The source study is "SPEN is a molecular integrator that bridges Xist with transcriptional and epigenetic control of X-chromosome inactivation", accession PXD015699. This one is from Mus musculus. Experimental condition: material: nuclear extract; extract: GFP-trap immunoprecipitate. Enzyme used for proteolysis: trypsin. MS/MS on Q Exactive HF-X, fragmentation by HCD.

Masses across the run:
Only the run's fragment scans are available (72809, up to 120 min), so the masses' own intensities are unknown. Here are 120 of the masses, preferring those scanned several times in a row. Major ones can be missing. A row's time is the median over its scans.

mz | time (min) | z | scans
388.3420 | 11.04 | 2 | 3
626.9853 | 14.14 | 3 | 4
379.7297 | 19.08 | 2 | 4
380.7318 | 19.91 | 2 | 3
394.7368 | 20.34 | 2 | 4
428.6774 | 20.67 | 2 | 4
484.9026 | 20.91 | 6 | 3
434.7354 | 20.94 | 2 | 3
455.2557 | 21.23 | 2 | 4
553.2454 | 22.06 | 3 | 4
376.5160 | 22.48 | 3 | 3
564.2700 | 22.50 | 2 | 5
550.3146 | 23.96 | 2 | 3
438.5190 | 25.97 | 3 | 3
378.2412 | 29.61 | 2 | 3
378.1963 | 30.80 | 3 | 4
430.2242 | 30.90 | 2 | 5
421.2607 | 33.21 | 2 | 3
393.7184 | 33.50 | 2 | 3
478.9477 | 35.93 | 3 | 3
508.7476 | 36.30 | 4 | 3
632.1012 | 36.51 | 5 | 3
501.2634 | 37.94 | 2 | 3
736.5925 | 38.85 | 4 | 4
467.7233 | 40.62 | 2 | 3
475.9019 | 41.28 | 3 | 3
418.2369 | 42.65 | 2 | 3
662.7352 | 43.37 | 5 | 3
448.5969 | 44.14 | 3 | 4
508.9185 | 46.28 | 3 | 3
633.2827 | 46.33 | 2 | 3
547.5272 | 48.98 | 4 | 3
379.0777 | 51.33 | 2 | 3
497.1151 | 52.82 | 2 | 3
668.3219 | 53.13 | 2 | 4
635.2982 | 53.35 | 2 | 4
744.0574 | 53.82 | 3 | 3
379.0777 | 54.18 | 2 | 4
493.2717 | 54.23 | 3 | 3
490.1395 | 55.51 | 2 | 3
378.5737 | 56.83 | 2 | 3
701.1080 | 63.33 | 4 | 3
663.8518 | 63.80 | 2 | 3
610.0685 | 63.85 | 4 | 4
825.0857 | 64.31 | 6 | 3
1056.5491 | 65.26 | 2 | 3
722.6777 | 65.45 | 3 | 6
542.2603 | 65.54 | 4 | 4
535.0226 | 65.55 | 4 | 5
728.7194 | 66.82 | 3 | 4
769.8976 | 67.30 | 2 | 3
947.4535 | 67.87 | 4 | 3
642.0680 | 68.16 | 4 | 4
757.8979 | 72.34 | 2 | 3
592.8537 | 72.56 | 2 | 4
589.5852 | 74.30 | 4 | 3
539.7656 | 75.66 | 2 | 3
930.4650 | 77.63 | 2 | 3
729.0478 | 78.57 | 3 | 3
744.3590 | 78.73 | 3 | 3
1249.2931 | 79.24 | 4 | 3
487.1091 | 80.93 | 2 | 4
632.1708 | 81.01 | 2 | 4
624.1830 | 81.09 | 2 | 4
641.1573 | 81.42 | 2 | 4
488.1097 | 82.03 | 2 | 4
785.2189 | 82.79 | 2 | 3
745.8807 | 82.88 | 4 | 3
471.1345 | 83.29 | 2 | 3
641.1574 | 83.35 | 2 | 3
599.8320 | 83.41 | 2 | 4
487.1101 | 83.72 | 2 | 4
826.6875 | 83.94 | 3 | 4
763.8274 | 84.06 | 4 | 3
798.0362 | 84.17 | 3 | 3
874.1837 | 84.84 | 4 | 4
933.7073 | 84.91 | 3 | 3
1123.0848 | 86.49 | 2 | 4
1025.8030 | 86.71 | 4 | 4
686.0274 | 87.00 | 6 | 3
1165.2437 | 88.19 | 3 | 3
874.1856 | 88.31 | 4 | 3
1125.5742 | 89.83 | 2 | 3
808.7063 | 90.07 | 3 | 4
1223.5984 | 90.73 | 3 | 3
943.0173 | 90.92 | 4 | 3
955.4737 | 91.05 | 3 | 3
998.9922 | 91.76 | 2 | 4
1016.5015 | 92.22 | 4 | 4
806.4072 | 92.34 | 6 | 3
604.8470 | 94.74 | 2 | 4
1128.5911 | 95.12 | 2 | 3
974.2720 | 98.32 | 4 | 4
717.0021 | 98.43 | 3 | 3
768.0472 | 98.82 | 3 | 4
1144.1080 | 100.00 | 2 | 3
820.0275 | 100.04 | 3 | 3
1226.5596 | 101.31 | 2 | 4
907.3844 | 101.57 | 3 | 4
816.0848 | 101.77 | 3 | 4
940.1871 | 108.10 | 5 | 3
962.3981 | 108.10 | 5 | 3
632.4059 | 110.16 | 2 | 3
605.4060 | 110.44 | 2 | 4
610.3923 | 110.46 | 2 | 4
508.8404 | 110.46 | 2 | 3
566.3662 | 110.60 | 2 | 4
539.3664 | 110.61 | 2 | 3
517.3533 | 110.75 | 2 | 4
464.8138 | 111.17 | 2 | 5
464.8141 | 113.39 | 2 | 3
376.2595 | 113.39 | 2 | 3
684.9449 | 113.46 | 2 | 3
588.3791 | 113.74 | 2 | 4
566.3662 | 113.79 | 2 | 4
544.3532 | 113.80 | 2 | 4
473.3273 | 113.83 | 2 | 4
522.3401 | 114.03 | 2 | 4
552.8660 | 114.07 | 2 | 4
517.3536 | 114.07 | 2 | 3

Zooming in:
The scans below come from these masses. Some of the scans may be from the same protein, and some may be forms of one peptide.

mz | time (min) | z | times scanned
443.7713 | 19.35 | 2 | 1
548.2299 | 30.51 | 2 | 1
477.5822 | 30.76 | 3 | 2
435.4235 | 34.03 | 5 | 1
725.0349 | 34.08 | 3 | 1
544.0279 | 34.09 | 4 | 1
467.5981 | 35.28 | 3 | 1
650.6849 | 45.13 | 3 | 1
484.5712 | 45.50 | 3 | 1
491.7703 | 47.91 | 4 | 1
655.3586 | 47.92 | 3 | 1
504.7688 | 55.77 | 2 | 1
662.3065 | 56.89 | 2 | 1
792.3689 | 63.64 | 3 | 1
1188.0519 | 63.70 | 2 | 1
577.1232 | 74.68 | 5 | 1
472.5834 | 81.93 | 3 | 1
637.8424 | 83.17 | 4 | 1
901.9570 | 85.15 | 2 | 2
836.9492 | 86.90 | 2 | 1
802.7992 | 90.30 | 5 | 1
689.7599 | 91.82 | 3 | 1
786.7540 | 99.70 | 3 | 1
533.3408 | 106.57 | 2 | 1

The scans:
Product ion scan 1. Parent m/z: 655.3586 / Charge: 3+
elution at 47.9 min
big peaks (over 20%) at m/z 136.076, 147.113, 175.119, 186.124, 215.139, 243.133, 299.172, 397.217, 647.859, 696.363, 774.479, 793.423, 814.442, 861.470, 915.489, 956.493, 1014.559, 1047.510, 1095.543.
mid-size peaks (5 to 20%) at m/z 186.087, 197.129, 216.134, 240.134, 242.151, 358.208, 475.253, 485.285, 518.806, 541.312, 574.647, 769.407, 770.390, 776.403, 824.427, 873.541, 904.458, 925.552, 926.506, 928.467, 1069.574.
Leading candidate: LEGKELEEYVEKEKLK
How sure: 0.90
Next best: -
Explained peaks: 147.113 y1 +K, 774.479 y6, 873.541 y7 +V, 518.806 y8^2 +Y, 647.859 y10^2 +EE, 861.470 y14^2, 574.647 y14^3, 243.133 b2 +LE, 928.467 b8, 215.139 a2, 136.076 imm Y

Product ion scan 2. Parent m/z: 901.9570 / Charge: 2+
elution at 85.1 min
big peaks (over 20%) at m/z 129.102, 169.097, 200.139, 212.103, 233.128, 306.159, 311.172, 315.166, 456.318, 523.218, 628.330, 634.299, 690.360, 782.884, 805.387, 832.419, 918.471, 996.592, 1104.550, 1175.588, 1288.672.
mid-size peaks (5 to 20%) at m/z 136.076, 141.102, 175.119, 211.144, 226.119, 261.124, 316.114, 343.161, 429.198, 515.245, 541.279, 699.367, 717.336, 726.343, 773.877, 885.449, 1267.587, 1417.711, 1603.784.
Leading candidate: AKDAELAWIDGVLDMR
How sure: 0.99
Next best: -
Explained peaks: 175.119 y1 +R, 306.159 y2 +M, 690.360 y6, 805.387 y7 +D, 918.471 y8 +I, 1104.550 y9 +W, 1175.588 y10 +A, 1288.672 y11 +L, 1417.711 y12 +E, 1603.784 y14 +DA, 200.139 b2 +AK, 315.166 b3 +D, 515.245 b5 +AE, 628.330 b6 +L, 699.367 b7 +A, 885.449 b8 +W, 316.114 internal DAE, 429.198 internal DAEL

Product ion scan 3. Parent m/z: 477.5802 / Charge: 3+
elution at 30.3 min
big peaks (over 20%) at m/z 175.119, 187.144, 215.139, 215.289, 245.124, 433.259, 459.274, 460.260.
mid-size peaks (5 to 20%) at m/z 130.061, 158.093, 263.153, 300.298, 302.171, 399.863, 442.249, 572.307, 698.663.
Leading candidate: unidentified

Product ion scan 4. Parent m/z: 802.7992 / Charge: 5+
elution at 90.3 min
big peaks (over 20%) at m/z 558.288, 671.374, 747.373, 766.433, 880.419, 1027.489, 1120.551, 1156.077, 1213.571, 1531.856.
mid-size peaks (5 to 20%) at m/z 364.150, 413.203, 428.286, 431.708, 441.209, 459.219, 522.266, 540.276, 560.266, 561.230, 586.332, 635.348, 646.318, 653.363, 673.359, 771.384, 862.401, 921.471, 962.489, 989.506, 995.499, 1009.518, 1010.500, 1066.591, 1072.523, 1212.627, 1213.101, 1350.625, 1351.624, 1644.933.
Leading candidate: KDPSAFFSFPVTDFIAPGYSMIIKHPMDFSTMKEK
How sure: 0.60
Next best: -
Explained peaks: 1213.571 y10, 1350.625 y11 +H, 1120.551 y19^2, 747.373 y19^3, 1156.077 y20^2 +A, 1212.627 y21^2 +I, 646.318 b6, 880.419 b8 +FS, 1027.489 b9 +F, 862.401 b8-H2O, 431.708 b8-H2O^2, 364.150 internal TDF, 413.203 internal PVTD, 673.359 internal PVTDFI, 1351.624 y11 13C

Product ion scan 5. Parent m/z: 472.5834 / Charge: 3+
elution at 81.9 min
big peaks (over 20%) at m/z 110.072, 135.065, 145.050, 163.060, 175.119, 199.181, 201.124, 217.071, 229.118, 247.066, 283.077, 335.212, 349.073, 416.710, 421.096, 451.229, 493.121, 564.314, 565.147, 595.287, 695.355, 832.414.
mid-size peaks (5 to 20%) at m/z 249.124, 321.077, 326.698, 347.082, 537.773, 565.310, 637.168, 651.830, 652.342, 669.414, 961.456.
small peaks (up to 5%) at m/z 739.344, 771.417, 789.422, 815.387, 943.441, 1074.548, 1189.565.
Leading candidate: LIDLEHMLFER
How sure: 0.99
Next best: -
Explained peaks: 175.119 y1 +R, 451.229 y3 +FE, 564.314 y4 +L, 695.355 y5 +M, 832.414 y6 +H, 416.710 y6^2, 961.456 y7 +E, 1074.548 y8 +L, 537.773 y8^2, 1189.565 y9 +D, 595.287 y9^2, 651.830 y10^2 +I, 815.387 y6-NH3, 943.441 y7-H2O, 199.181 a2, 201.124 internal ID-CO, 229.118 internal ID, 110.072 imm H

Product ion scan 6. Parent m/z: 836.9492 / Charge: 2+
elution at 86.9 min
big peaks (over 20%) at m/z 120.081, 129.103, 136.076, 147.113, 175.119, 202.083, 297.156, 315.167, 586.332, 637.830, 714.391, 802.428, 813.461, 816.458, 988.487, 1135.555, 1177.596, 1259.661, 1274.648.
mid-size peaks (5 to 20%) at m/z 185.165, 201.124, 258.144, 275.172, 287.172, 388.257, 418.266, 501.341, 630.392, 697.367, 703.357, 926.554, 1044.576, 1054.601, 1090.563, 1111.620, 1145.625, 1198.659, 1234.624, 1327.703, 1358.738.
Leading candidate: NSLVNTDLWEIIQK
How sure: 0.99
Next best: -
Explained peaks: 147.113 y1 +K, 275.172 y2 +Q, 388.257 y3 +I, 501.341 y4 +I, 816.458 y6 +WE, 1044.576 y8 +DL, 1145.625 y9 +T, 1259.661 y10 +N, 1358.738 y11 +V, 202.083 b2 +NS, 315.167 b3 +L, 129.103 y1-H2O, 258.144 y2-NH3, 297.156 b3-H2O, 287.172 a3
Likely interfering peptide: AYLFAHVADFVPSEESDLVGTLK, charge 3, m/z 836.76; its peaks: 418.266 y4, 703.357 b6, 802.428 b7, 988.487 b9, 1090.563 y10, 1135.555 b10, 1177.596 y11, 1234.624 b11, 1274.648 y12

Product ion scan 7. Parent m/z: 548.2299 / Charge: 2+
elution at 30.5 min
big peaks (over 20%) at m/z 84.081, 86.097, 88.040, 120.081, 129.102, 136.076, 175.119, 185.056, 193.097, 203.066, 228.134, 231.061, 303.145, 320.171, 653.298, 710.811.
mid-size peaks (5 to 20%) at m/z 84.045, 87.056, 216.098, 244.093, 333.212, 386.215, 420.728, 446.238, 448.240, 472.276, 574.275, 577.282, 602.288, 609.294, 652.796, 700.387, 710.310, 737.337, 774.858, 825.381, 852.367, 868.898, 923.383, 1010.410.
Leading candidate: NEDYGMGPGR
How sure: 0.99
Next best: -
Explained peaks: 175.119 y1 +R, 386.215 y4 +GPG, 574.275 y6 +GM, 737.337 y7 +Y, 852.367 y8 +D, 244.093 b2 +NE, 87.056 a1, 216.098 a2, 84.045 imm E-H2O, 88.040 imm D, 136.076 imm Y

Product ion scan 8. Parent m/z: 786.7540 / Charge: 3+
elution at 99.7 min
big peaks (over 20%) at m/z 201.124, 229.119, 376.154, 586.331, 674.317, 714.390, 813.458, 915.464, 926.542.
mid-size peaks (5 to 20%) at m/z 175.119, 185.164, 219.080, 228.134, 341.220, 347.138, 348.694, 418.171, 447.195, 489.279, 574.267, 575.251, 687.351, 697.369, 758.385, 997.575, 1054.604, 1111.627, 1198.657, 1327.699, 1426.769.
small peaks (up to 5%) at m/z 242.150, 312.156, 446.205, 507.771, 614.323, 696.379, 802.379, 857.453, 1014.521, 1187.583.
Leading candidate: no reliable match

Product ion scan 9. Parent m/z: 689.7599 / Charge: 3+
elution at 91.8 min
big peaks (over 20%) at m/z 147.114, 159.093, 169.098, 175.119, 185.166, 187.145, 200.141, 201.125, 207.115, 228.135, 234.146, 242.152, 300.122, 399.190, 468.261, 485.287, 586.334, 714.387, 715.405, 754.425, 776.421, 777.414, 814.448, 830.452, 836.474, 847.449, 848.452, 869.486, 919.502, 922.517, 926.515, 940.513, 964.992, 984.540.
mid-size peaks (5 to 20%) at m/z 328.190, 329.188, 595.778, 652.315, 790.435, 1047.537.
Leading candidate: no peptide assigned

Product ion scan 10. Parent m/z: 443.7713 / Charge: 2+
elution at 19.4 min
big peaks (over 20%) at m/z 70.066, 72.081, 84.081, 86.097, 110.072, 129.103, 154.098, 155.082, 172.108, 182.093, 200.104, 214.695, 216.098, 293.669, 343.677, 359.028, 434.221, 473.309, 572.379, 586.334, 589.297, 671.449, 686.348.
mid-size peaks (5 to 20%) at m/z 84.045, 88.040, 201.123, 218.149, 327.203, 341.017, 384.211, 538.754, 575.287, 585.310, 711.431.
Leading candidate: NTVVPTKK
How sure: 0.60
Next best: -
Explained peaks: 473.309 y4, 572.379 y5 +V, 671.449 y6 +V, 216.098 b2 +NT, 129.103 y1-H2O, 327.203 internal PTK, 70.066 imm P, 72.081 imm V, 84.081 imm K-NH3

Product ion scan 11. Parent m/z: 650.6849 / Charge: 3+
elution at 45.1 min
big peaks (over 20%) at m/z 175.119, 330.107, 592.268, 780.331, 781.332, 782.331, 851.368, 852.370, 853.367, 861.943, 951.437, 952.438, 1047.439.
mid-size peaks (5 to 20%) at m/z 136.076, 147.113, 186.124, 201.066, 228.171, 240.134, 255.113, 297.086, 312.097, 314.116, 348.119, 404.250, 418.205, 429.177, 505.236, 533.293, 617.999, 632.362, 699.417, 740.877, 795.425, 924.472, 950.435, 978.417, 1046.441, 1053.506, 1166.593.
Leading candidate: VKLEGKELEEYVEKEK
How sure: 0.99
Next best: -
Explained peaks: 147.113 y1 +K, 404.250 y3 +KE, 533.293 y4 +E, 632.362 y5 +V, 795.425 y6 +Y, 924.472 y7 +E, 1053.506 y8 +E, 1166.593 y9 +L, 740.877 y12^2 +GKE, 861.943 y14^2 +LE, 228.171 b2 +VK, 136.076 imm Y

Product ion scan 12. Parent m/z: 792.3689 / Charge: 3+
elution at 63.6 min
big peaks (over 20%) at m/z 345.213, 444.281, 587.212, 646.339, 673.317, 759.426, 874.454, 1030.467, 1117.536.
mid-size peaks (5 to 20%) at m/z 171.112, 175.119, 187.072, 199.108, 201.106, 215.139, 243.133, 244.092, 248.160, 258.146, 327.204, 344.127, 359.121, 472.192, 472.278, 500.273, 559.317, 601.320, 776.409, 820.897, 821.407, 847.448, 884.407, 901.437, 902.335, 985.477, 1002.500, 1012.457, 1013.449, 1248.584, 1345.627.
Leading candidate: LESGLTNGEEPMDQDLSDVPTK
How sure: 0.99
Next best: -
Explained peaks: 248.160 y2 +TK, 345.213 y3 +P, 444.281 y4 +V, 559.317 y5 +D, 646.339 y6 +S, 759.426 y7 +L, 874.454 y8 +D, 1002.500 y9 +Q, 1117.536 y10 +D, 1248.584 y11 +M, 1345.627 y12 +P, 673.317 y12^2, 243.133 b2 +LE, 500.273 b5 +SGL, 601.320 b6 +T, 901.437 b9 +NGE, 1030.467 b10 +E, 327.204 y3-H2O, 985.477 y9-NH3, 884.407 b9-NH3, 1012.457 b10-H2O, 1013.449 b10-NH3, 215.139 a2, 472.278 a5, 171.112 internal GL, 187.072 internal GE, 199.108 internal PT, 244.092 internal DQ, 258.146 internal SGL, 344.127 internal PMD, 359.121 internal DQD, 587.212 internal PMDQD

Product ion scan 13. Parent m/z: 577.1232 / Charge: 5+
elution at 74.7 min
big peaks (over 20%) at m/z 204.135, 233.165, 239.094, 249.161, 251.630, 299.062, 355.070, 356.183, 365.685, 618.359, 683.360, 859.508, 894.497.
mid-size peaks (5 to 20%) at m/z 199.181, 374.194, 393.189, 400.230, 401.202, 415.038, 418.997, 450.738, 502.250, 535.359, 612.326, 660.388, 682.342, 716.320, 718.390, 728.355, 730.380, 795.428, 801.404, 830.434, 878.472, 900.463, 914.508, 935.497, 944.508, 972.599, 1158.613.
Leading candidate: HVHQIDAVLLSHPDPLHLGALPFAVGK
How sure: 0.90
Next best: -
Explained peaks: 204.135 y2 +GK, 618.359 y6, 859.508 y9 +GAL, 972.599 y10 +L, 660.388 y13^2 +PLH, 878.472 y17^2, 374.194 b3 +HVH, 502.250 b4 +Q, 251.630 b4^2, 365.685 b6^2 +ID, 801.404 b7 +A, 401.202 b7^2, 900.463 b8 +V, 450.738 b8^2, 830.434 b15^2, 356.183 b3-H2O

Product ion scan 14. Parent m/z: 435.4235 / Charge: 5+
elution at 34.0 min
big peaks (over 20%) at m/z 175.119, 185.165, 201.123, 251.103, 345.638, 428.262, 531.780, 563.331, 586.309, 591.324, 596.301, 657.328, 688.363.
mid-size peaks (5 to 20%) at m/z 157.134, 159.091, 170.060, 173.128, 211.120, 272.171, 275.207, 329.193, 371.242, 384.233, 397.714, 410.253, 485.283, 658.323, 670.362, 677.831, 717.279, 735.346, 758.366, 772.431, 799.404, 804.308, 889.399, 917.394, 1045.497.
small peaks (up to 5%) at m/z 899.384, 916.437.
Leading candidate: ARVTYIDYEGRSDGDSIKK
How sure: 0.90
Next best: -
Explained peaks: 275.207 y2 +KK, 531.780 y10^2, 596.301 y11^2 +E, 677.831 y12^2 +Y, 735.346 y13^2 +D, 428.262 b4, 591.324 b5 +Y, 211.120 b2-NH3, 410.253 b4-H2O, 563.331 a5
Likely interfering peptide: MGWKEGQGVGPR, charge 3, m/z 434.55; its peaks: 175.119 y1, 272.171 y2, 329.193 y3, 485.283 y5, 670.362 y7, 799.404 y8

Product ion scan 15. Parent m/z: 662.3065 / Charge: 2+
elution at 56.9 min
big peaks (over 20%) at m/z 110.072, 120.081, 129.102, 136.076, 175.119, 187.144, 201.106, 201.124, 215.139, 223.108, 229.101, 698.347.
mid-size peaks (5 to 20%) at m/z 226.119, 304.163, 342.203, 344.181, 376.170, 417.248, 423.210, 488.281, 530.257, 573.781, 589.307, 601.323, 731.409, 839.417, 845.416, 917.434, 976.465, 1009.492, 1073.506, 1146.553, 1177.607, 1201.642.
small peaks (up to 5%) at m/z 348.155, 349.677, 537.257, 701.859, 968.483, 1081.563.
Leading candidate: SYPMFPAPEER
How sure: 0.99
Next best: -
Explained peaks: 175.119 y1 +R, 304.163 y2 +E, 530.257 y4 +PE, 698.347 y6 +PA, 349.677 y6^2, 845.416 y7 +F, 423.210 y7^2, 976.465 y8 +M, 1073.506 y9 +P, 537.257 y9^2, 348.155 b3 +SYP, 223.108 a2, 201.106 internal PM-CO, 229.101 internal PM, 376.170 internal PMF, 120.081 imm F, 136.076 imm Y

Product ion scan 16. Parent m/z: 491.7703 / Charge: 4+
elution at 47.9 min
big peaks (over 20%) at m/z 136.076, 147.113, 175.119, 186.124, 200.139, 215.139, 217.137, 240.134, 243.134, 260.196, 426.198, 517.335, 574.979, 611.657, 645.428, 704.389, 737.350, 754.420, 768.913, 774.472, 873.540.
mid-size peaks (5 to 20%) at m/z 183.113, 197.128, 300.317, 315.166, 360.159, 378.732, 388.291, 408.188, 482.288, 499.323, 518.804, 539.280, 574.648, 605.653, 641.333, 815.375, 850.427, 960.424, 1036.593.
The same neutral mass as scan 1, in a different charge state and at about the same time. Recurring here: scan 1's b2, y1, y6, y7, y8^2 and y14^3.
Leading candidate: LEGKELEEYVEKEKLK
How sure: 0.99
Next best: -
Explained peaks: 147.113 y1 +K, 260.196 y2 +L, 388.291 y3 +K, 517.335 y4 +E, 645.428 y5 +K, 774.472 y6 +E, 873.540 y7 +V, 518.804 y8^2 +Y, 704.389 y11^2 +LEE, 768.913 y12^2 +E, 574.648 y14^3 +GK, 243.134 b2 +LE, 499.323 y4-H2O, 378.732 y6-H2O^2, 539.280 b5-H2O, 215.139 a2, 186.124 internal GK, 315.166 internal EGK, 136.076 imm Y, 574.979 y14^3 13C

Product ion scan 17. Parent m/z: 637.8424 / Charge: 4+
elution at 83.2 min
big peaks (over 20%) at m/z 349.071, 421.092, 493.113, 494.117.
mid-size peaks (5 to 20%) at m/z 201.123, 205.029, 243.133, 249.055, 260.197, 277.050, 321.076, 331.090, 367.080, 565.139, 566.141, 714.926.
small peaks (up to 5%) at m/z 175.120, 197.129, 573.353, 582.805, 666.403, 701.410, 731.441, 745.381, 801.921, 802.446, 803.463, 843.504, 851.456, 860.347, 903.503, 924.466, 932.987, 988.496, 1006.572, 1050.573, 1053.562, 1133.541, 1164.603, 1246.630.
Leading candidate: TVLELQYVLDKLGDDDVRTDLK
How sure: 0.90
Next best: -
Explained peaks: 260.197 y2 +LK, 731.441 y6, 1133.541 y10, 1246.630 y11 +L, 745.381 y13^2 +DK, 801.921 y14^2 +L, 851.456 y15^2 +V, 932.987 y16^2 +Y, 1053.562 y18^2 +LQ, 201.123 b2 +TV, 924.466 y16-NH3^2, 988.496 y17-NH3^2

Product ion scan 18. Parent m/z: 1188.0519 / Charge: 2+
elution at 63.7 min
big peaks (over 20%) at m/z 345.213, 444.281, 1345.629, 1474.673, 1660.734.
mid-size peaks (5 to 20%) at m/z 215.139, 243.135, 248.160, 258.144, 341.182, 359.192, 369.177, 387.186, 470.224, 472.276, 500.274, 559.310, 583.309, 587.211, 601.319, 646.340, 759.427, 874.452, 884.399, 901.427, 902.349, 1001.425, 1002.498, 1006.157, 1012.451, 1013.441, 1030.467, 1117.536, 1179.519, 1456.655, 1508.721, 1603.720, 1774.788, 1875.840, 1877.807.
The same neutral mass as scan 12, at another charge and at about the same time. The peaks in common include that scan's y3, y4, y5, y6, y7, y8, y10 and y12.
Leading candidate: LESGLTNGEEPMDQDLSDVPTK
How sure: 0.99
Next best: -
Explained peaks: 248.160 y2 +TK, 345.213 y3 +P, 444.281 y4 +V, 559.310 y5 +D, 646.340 y6 +S, 759.427 y7 +L, 874.452 y8 +D, 1117.536 y10 +DQ, 1345.629 y12 +PM, 1474.673 y13 +E, 1603.720 y14 +E, 1660.734 y15 +G, 1774.788 y16 +N, 1875.840 y17 +T, 243.135 b2 +LE, 387.186 b4 +SG, 500.274 b5 +L, 601.319 b6 +T, 901.427 b9 +NGE, 1030.467 b10 +E, 1456.655 y13-H2O, 369.177 b4-H2O, 583.309 b6-H2O, 884.399 b9-NH3, 1012.451 b10-H2O, 1013.441 b10-NH3, 215.139 a2, 359.192 a4, 472.276 a5, 258.144 internal SGL, 587.211 internal PMDQD

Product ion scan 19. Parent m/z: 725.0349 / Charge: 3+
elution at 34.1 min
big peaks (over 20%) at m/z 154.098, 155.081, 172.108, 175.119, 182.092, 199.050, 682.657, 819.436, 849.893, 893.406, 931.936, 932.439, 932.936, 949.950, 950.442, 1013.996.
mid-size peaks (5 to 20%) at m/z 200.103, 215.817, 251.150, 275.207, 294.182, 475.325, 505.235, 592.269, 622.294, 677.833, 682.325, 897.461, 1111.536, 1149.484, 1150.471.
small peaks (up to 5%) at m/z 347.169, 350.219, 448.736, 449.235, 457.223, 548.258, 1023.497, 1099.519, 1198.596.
Leading candidate: ARVTYIDYEGRSDGDSIKK
How sure: 0.90
Next best: -
Explained peaks: 275.207 y2 +KK, 475.325 y4 +SI, 677.833 y12^2, 819.436 b7, 1111.536 b9 +YE, 849.893 b15^2, 893.406 b16^2 +S, 949.950 b17^2 +I, 1013.996 b18^2 +K

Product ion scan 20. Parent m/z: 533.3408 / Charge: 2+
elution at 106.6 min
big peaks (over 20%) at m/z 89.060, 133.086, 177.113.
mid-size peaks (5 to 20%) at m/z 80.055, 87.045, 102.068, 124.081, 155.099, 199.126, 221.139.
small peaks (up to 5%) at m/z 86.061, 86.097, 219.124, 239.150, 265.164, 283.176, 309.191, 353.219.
Leading candidate: unidentified

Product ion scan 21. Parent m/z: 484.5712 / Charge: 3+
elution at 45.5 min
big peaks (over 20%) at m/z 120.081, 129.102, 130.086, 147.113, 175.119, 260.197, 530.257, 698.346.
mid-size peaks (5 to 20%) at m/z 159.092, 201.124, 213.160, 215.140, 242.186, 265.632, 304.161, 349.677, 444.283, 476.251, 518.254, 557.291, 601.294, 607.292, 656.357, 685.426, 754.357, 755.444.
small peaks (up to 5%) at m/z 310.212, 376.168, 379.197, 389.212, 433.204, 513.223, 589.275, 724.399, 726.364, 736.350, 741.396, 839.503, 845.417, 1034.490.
Relative to scan 15, this peptide measures about 128.09 Da heavier. Shared peaks include that scan's y1, y2, y4, y6, y6^2 and y7. Shifted by that mass: that scan's b3 to 476.251 (b4 here).
Leading candidate: KSYPMFPAPEER
How sure: 0.99
Next best: -
Explained peaks: 175.119 y1 +R, 304.161 y2 +E, 433.204 y3 +E, 530.257 y4 +P, 265.632 y4^2, 601.294 y5 +A, 698.346 y6 +P, 349.677 y6^2, 845.417 y7 +F, 379.197 b3 +KSY, 476.251 b4 +P, 607.292 b5 +M, 754.357 b6 +F, 589.275 b5-H2O, 736.350 b6-H2O, 726.364 a6, 376.168 internal PMF, 120.081 imm F

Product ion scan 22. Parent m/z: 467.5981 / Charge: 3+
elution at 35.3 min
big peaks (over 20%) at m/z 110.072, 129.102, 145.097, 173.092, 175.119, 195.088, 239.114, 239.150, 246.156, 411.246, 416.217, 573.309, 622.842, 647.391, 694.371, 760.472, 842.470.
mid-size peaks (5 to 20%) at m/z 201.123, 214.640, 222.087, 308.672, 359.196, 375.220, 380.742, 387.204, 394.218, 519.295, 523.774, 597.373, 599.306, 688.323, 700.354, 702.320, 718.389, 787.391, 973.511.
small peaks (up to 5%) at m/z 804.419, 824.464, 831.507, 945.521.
Leading candidate: VRVELSTGMPRR
How sure: 0.99
Next best: -
Explained peaks: 175.119 y1 +R, 214.640 y3^2 +PR, 308.672 y5^2 +GM, 359.196 y6^2 +T, 804.419 y7 +S, 523.774 y9^2 +EL, 573.309 y10^2 +V, 597.373 b5, 842.470 b8 +STG, 973.511 b9 +M, 411.246 y3-NH3, 599.306 y5-NH3, 700.354 y6-NH3, 787.391 y7-NH3, 239.150 b2-NH3, 824.464 b8-H2O, 945.521 a9

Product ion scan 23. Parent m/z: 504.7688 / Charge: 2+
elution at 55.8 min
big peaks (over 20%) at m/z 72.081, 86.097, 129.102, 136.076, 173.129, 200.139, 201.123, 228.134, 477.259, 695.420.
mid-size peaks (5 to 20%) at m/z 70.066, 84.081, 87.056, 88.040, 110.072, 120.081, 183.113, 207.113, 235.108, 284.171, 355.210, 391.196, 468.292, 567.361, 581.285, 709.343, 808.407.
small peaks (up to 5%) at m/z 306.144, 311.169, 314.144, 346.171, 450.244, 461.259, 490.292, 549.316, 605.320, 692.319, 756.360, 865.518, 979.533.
Leading candidate: SIVQMFQR
How sure: 0.99
Next best: -
Explained peaks: 450.244 y3 +FQR, 581.285 y4 +M, 709.343 y5 +Q, 808.407 y6 +V, 461.259 y7^2 +I, 201.123 b2 +SI, 692.319 y5-NH3, 183.113 b2-H2O, 173.129 a2, 72.081 imm V, 86.097 imm L/I, 120.081 imm F
Likely interfering peptide: NLYAANGIGAVLAHK, charge 3, m/z 504.62; its peaks: 228.134 b2, 284.171 y2, 355.210 y3, 391.196 b3, 468.292 y4, 567.361 y5, 695.420 y7, 865.518 y9

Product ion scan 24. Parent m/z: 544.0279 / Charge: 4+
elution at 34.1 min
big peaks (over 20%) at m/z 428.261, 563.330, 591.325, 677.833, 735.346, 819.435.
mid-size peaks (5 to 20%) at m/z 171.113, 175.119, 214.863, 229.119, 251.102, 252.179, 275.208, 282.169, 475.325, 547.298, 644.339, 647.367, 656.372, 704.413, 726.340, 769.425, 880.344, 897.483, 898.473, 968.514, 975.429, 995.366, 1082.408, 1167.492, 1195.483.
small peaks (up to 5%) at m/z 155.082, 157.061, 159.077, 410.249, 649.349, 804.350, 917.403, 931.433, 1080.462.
The same neutral mass as scan 19, in a different charge state and at about the same time. The peaks in common include that scan's b7, y2, y4 and y12^2.
Leading candidate: ARVTYIDYEGRSDGDSIKK
How sure: 0.90
Next best: -
Explained peaks: 275.208 y2 +KK, 475.325 y4 +SI, 647.367 y6 +GD, 677.833 y12^2, 735.346 y13^2 +D, 428.261 b4, 591.325 b5 +Y, 704.413 b6 +I, 819.435 b7 +D, 726.340 y13-H2O^2, 410.249 b4-H2O, 563.330 a5, 229.119 internal ID

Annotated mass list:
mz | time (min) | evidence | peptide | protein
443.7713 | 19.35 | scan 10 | NTVVPTKK (uncertain) | Hspa5, if the peptide is right
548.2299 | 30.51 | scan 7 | NEDYGMGPGR | Med12
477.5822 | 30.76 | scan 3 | unknown | -
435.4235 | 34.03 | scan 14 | ARVTYIDYEGRSDGDSIKK | Cpsf2
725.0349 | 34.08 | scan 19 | ARVTYIDYEGRSDGDSIKK | Cpsf2
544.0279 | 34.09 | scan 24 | ARVTYIDYEGRSDGDSIKK | Cpsf2
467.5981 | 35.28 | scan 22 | VRVELSTGMPRR | Srsf7
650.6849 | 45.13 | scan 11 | VKLEGKELEEYVEKEK | Cpsf2
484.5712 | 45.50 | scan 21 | KSYPMFPAPEER | Cpsf2
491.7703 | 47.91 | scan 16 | LEGKELEEYVEKEKLK | Cpsf2
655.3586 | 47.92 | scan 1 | LEGKELEEYVEKEKLK | Cpsf2
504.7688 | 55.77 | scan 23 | SIVQMFQR | Rnf168
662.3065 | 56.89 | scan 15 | SYPMFPAPEER | Cpsf2
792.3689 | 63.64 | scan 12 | LESGLTNGEEPMDQDLSDVPTK | Cpsf2
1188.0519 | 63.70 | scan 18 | LESGLTNGEEPMDQDLSDVPTK | Cpsf2
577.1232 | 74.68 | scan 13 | HVHQIDAVLLSHPDPLHLGALPFAVGK | Cpsf2
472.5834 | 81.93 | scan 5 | LIDLEHMLFER | Rnf168
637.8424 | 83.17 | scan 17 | TVLELQYVLDKLGDDDVRTDLK | Caprin1
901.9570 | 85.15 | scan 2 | AKDAELAWIDGVLDMR | Cpsf2
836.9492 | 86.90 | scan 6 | NSLVNTDLWEIIQK | Rnf168
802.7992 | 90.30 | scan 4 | KDPSAFFSFPVTDFIAPGYSMIIKHPMDFSTMKEK (uncertain) | Brd7, if the peptide is right
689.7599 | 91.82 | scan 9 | unknown | -
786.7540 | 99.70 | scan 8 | unknown | -
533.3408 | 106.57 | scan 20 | unknown | -

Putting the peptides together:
- Scans 1, 2, 11, 12, 13, 14, 15, 16, 18, 19, 21 and 24: 8 peptides of Cleavage and polyadenylation specificity factor subunit 2 (Cpsf2, O35218). These scans cover residues 51-77, 385-402, 459-470, 500-521, 533-551 and 623-638 of its 782 residues.
- Scans 5, 6 and 23: 3 peptides of E3 ubiquitin-protein ligase RNF168 (Rnf168, Q80XJ2). These scans cover residues 69-82, 428-438 and 558-565 of its 565 residues.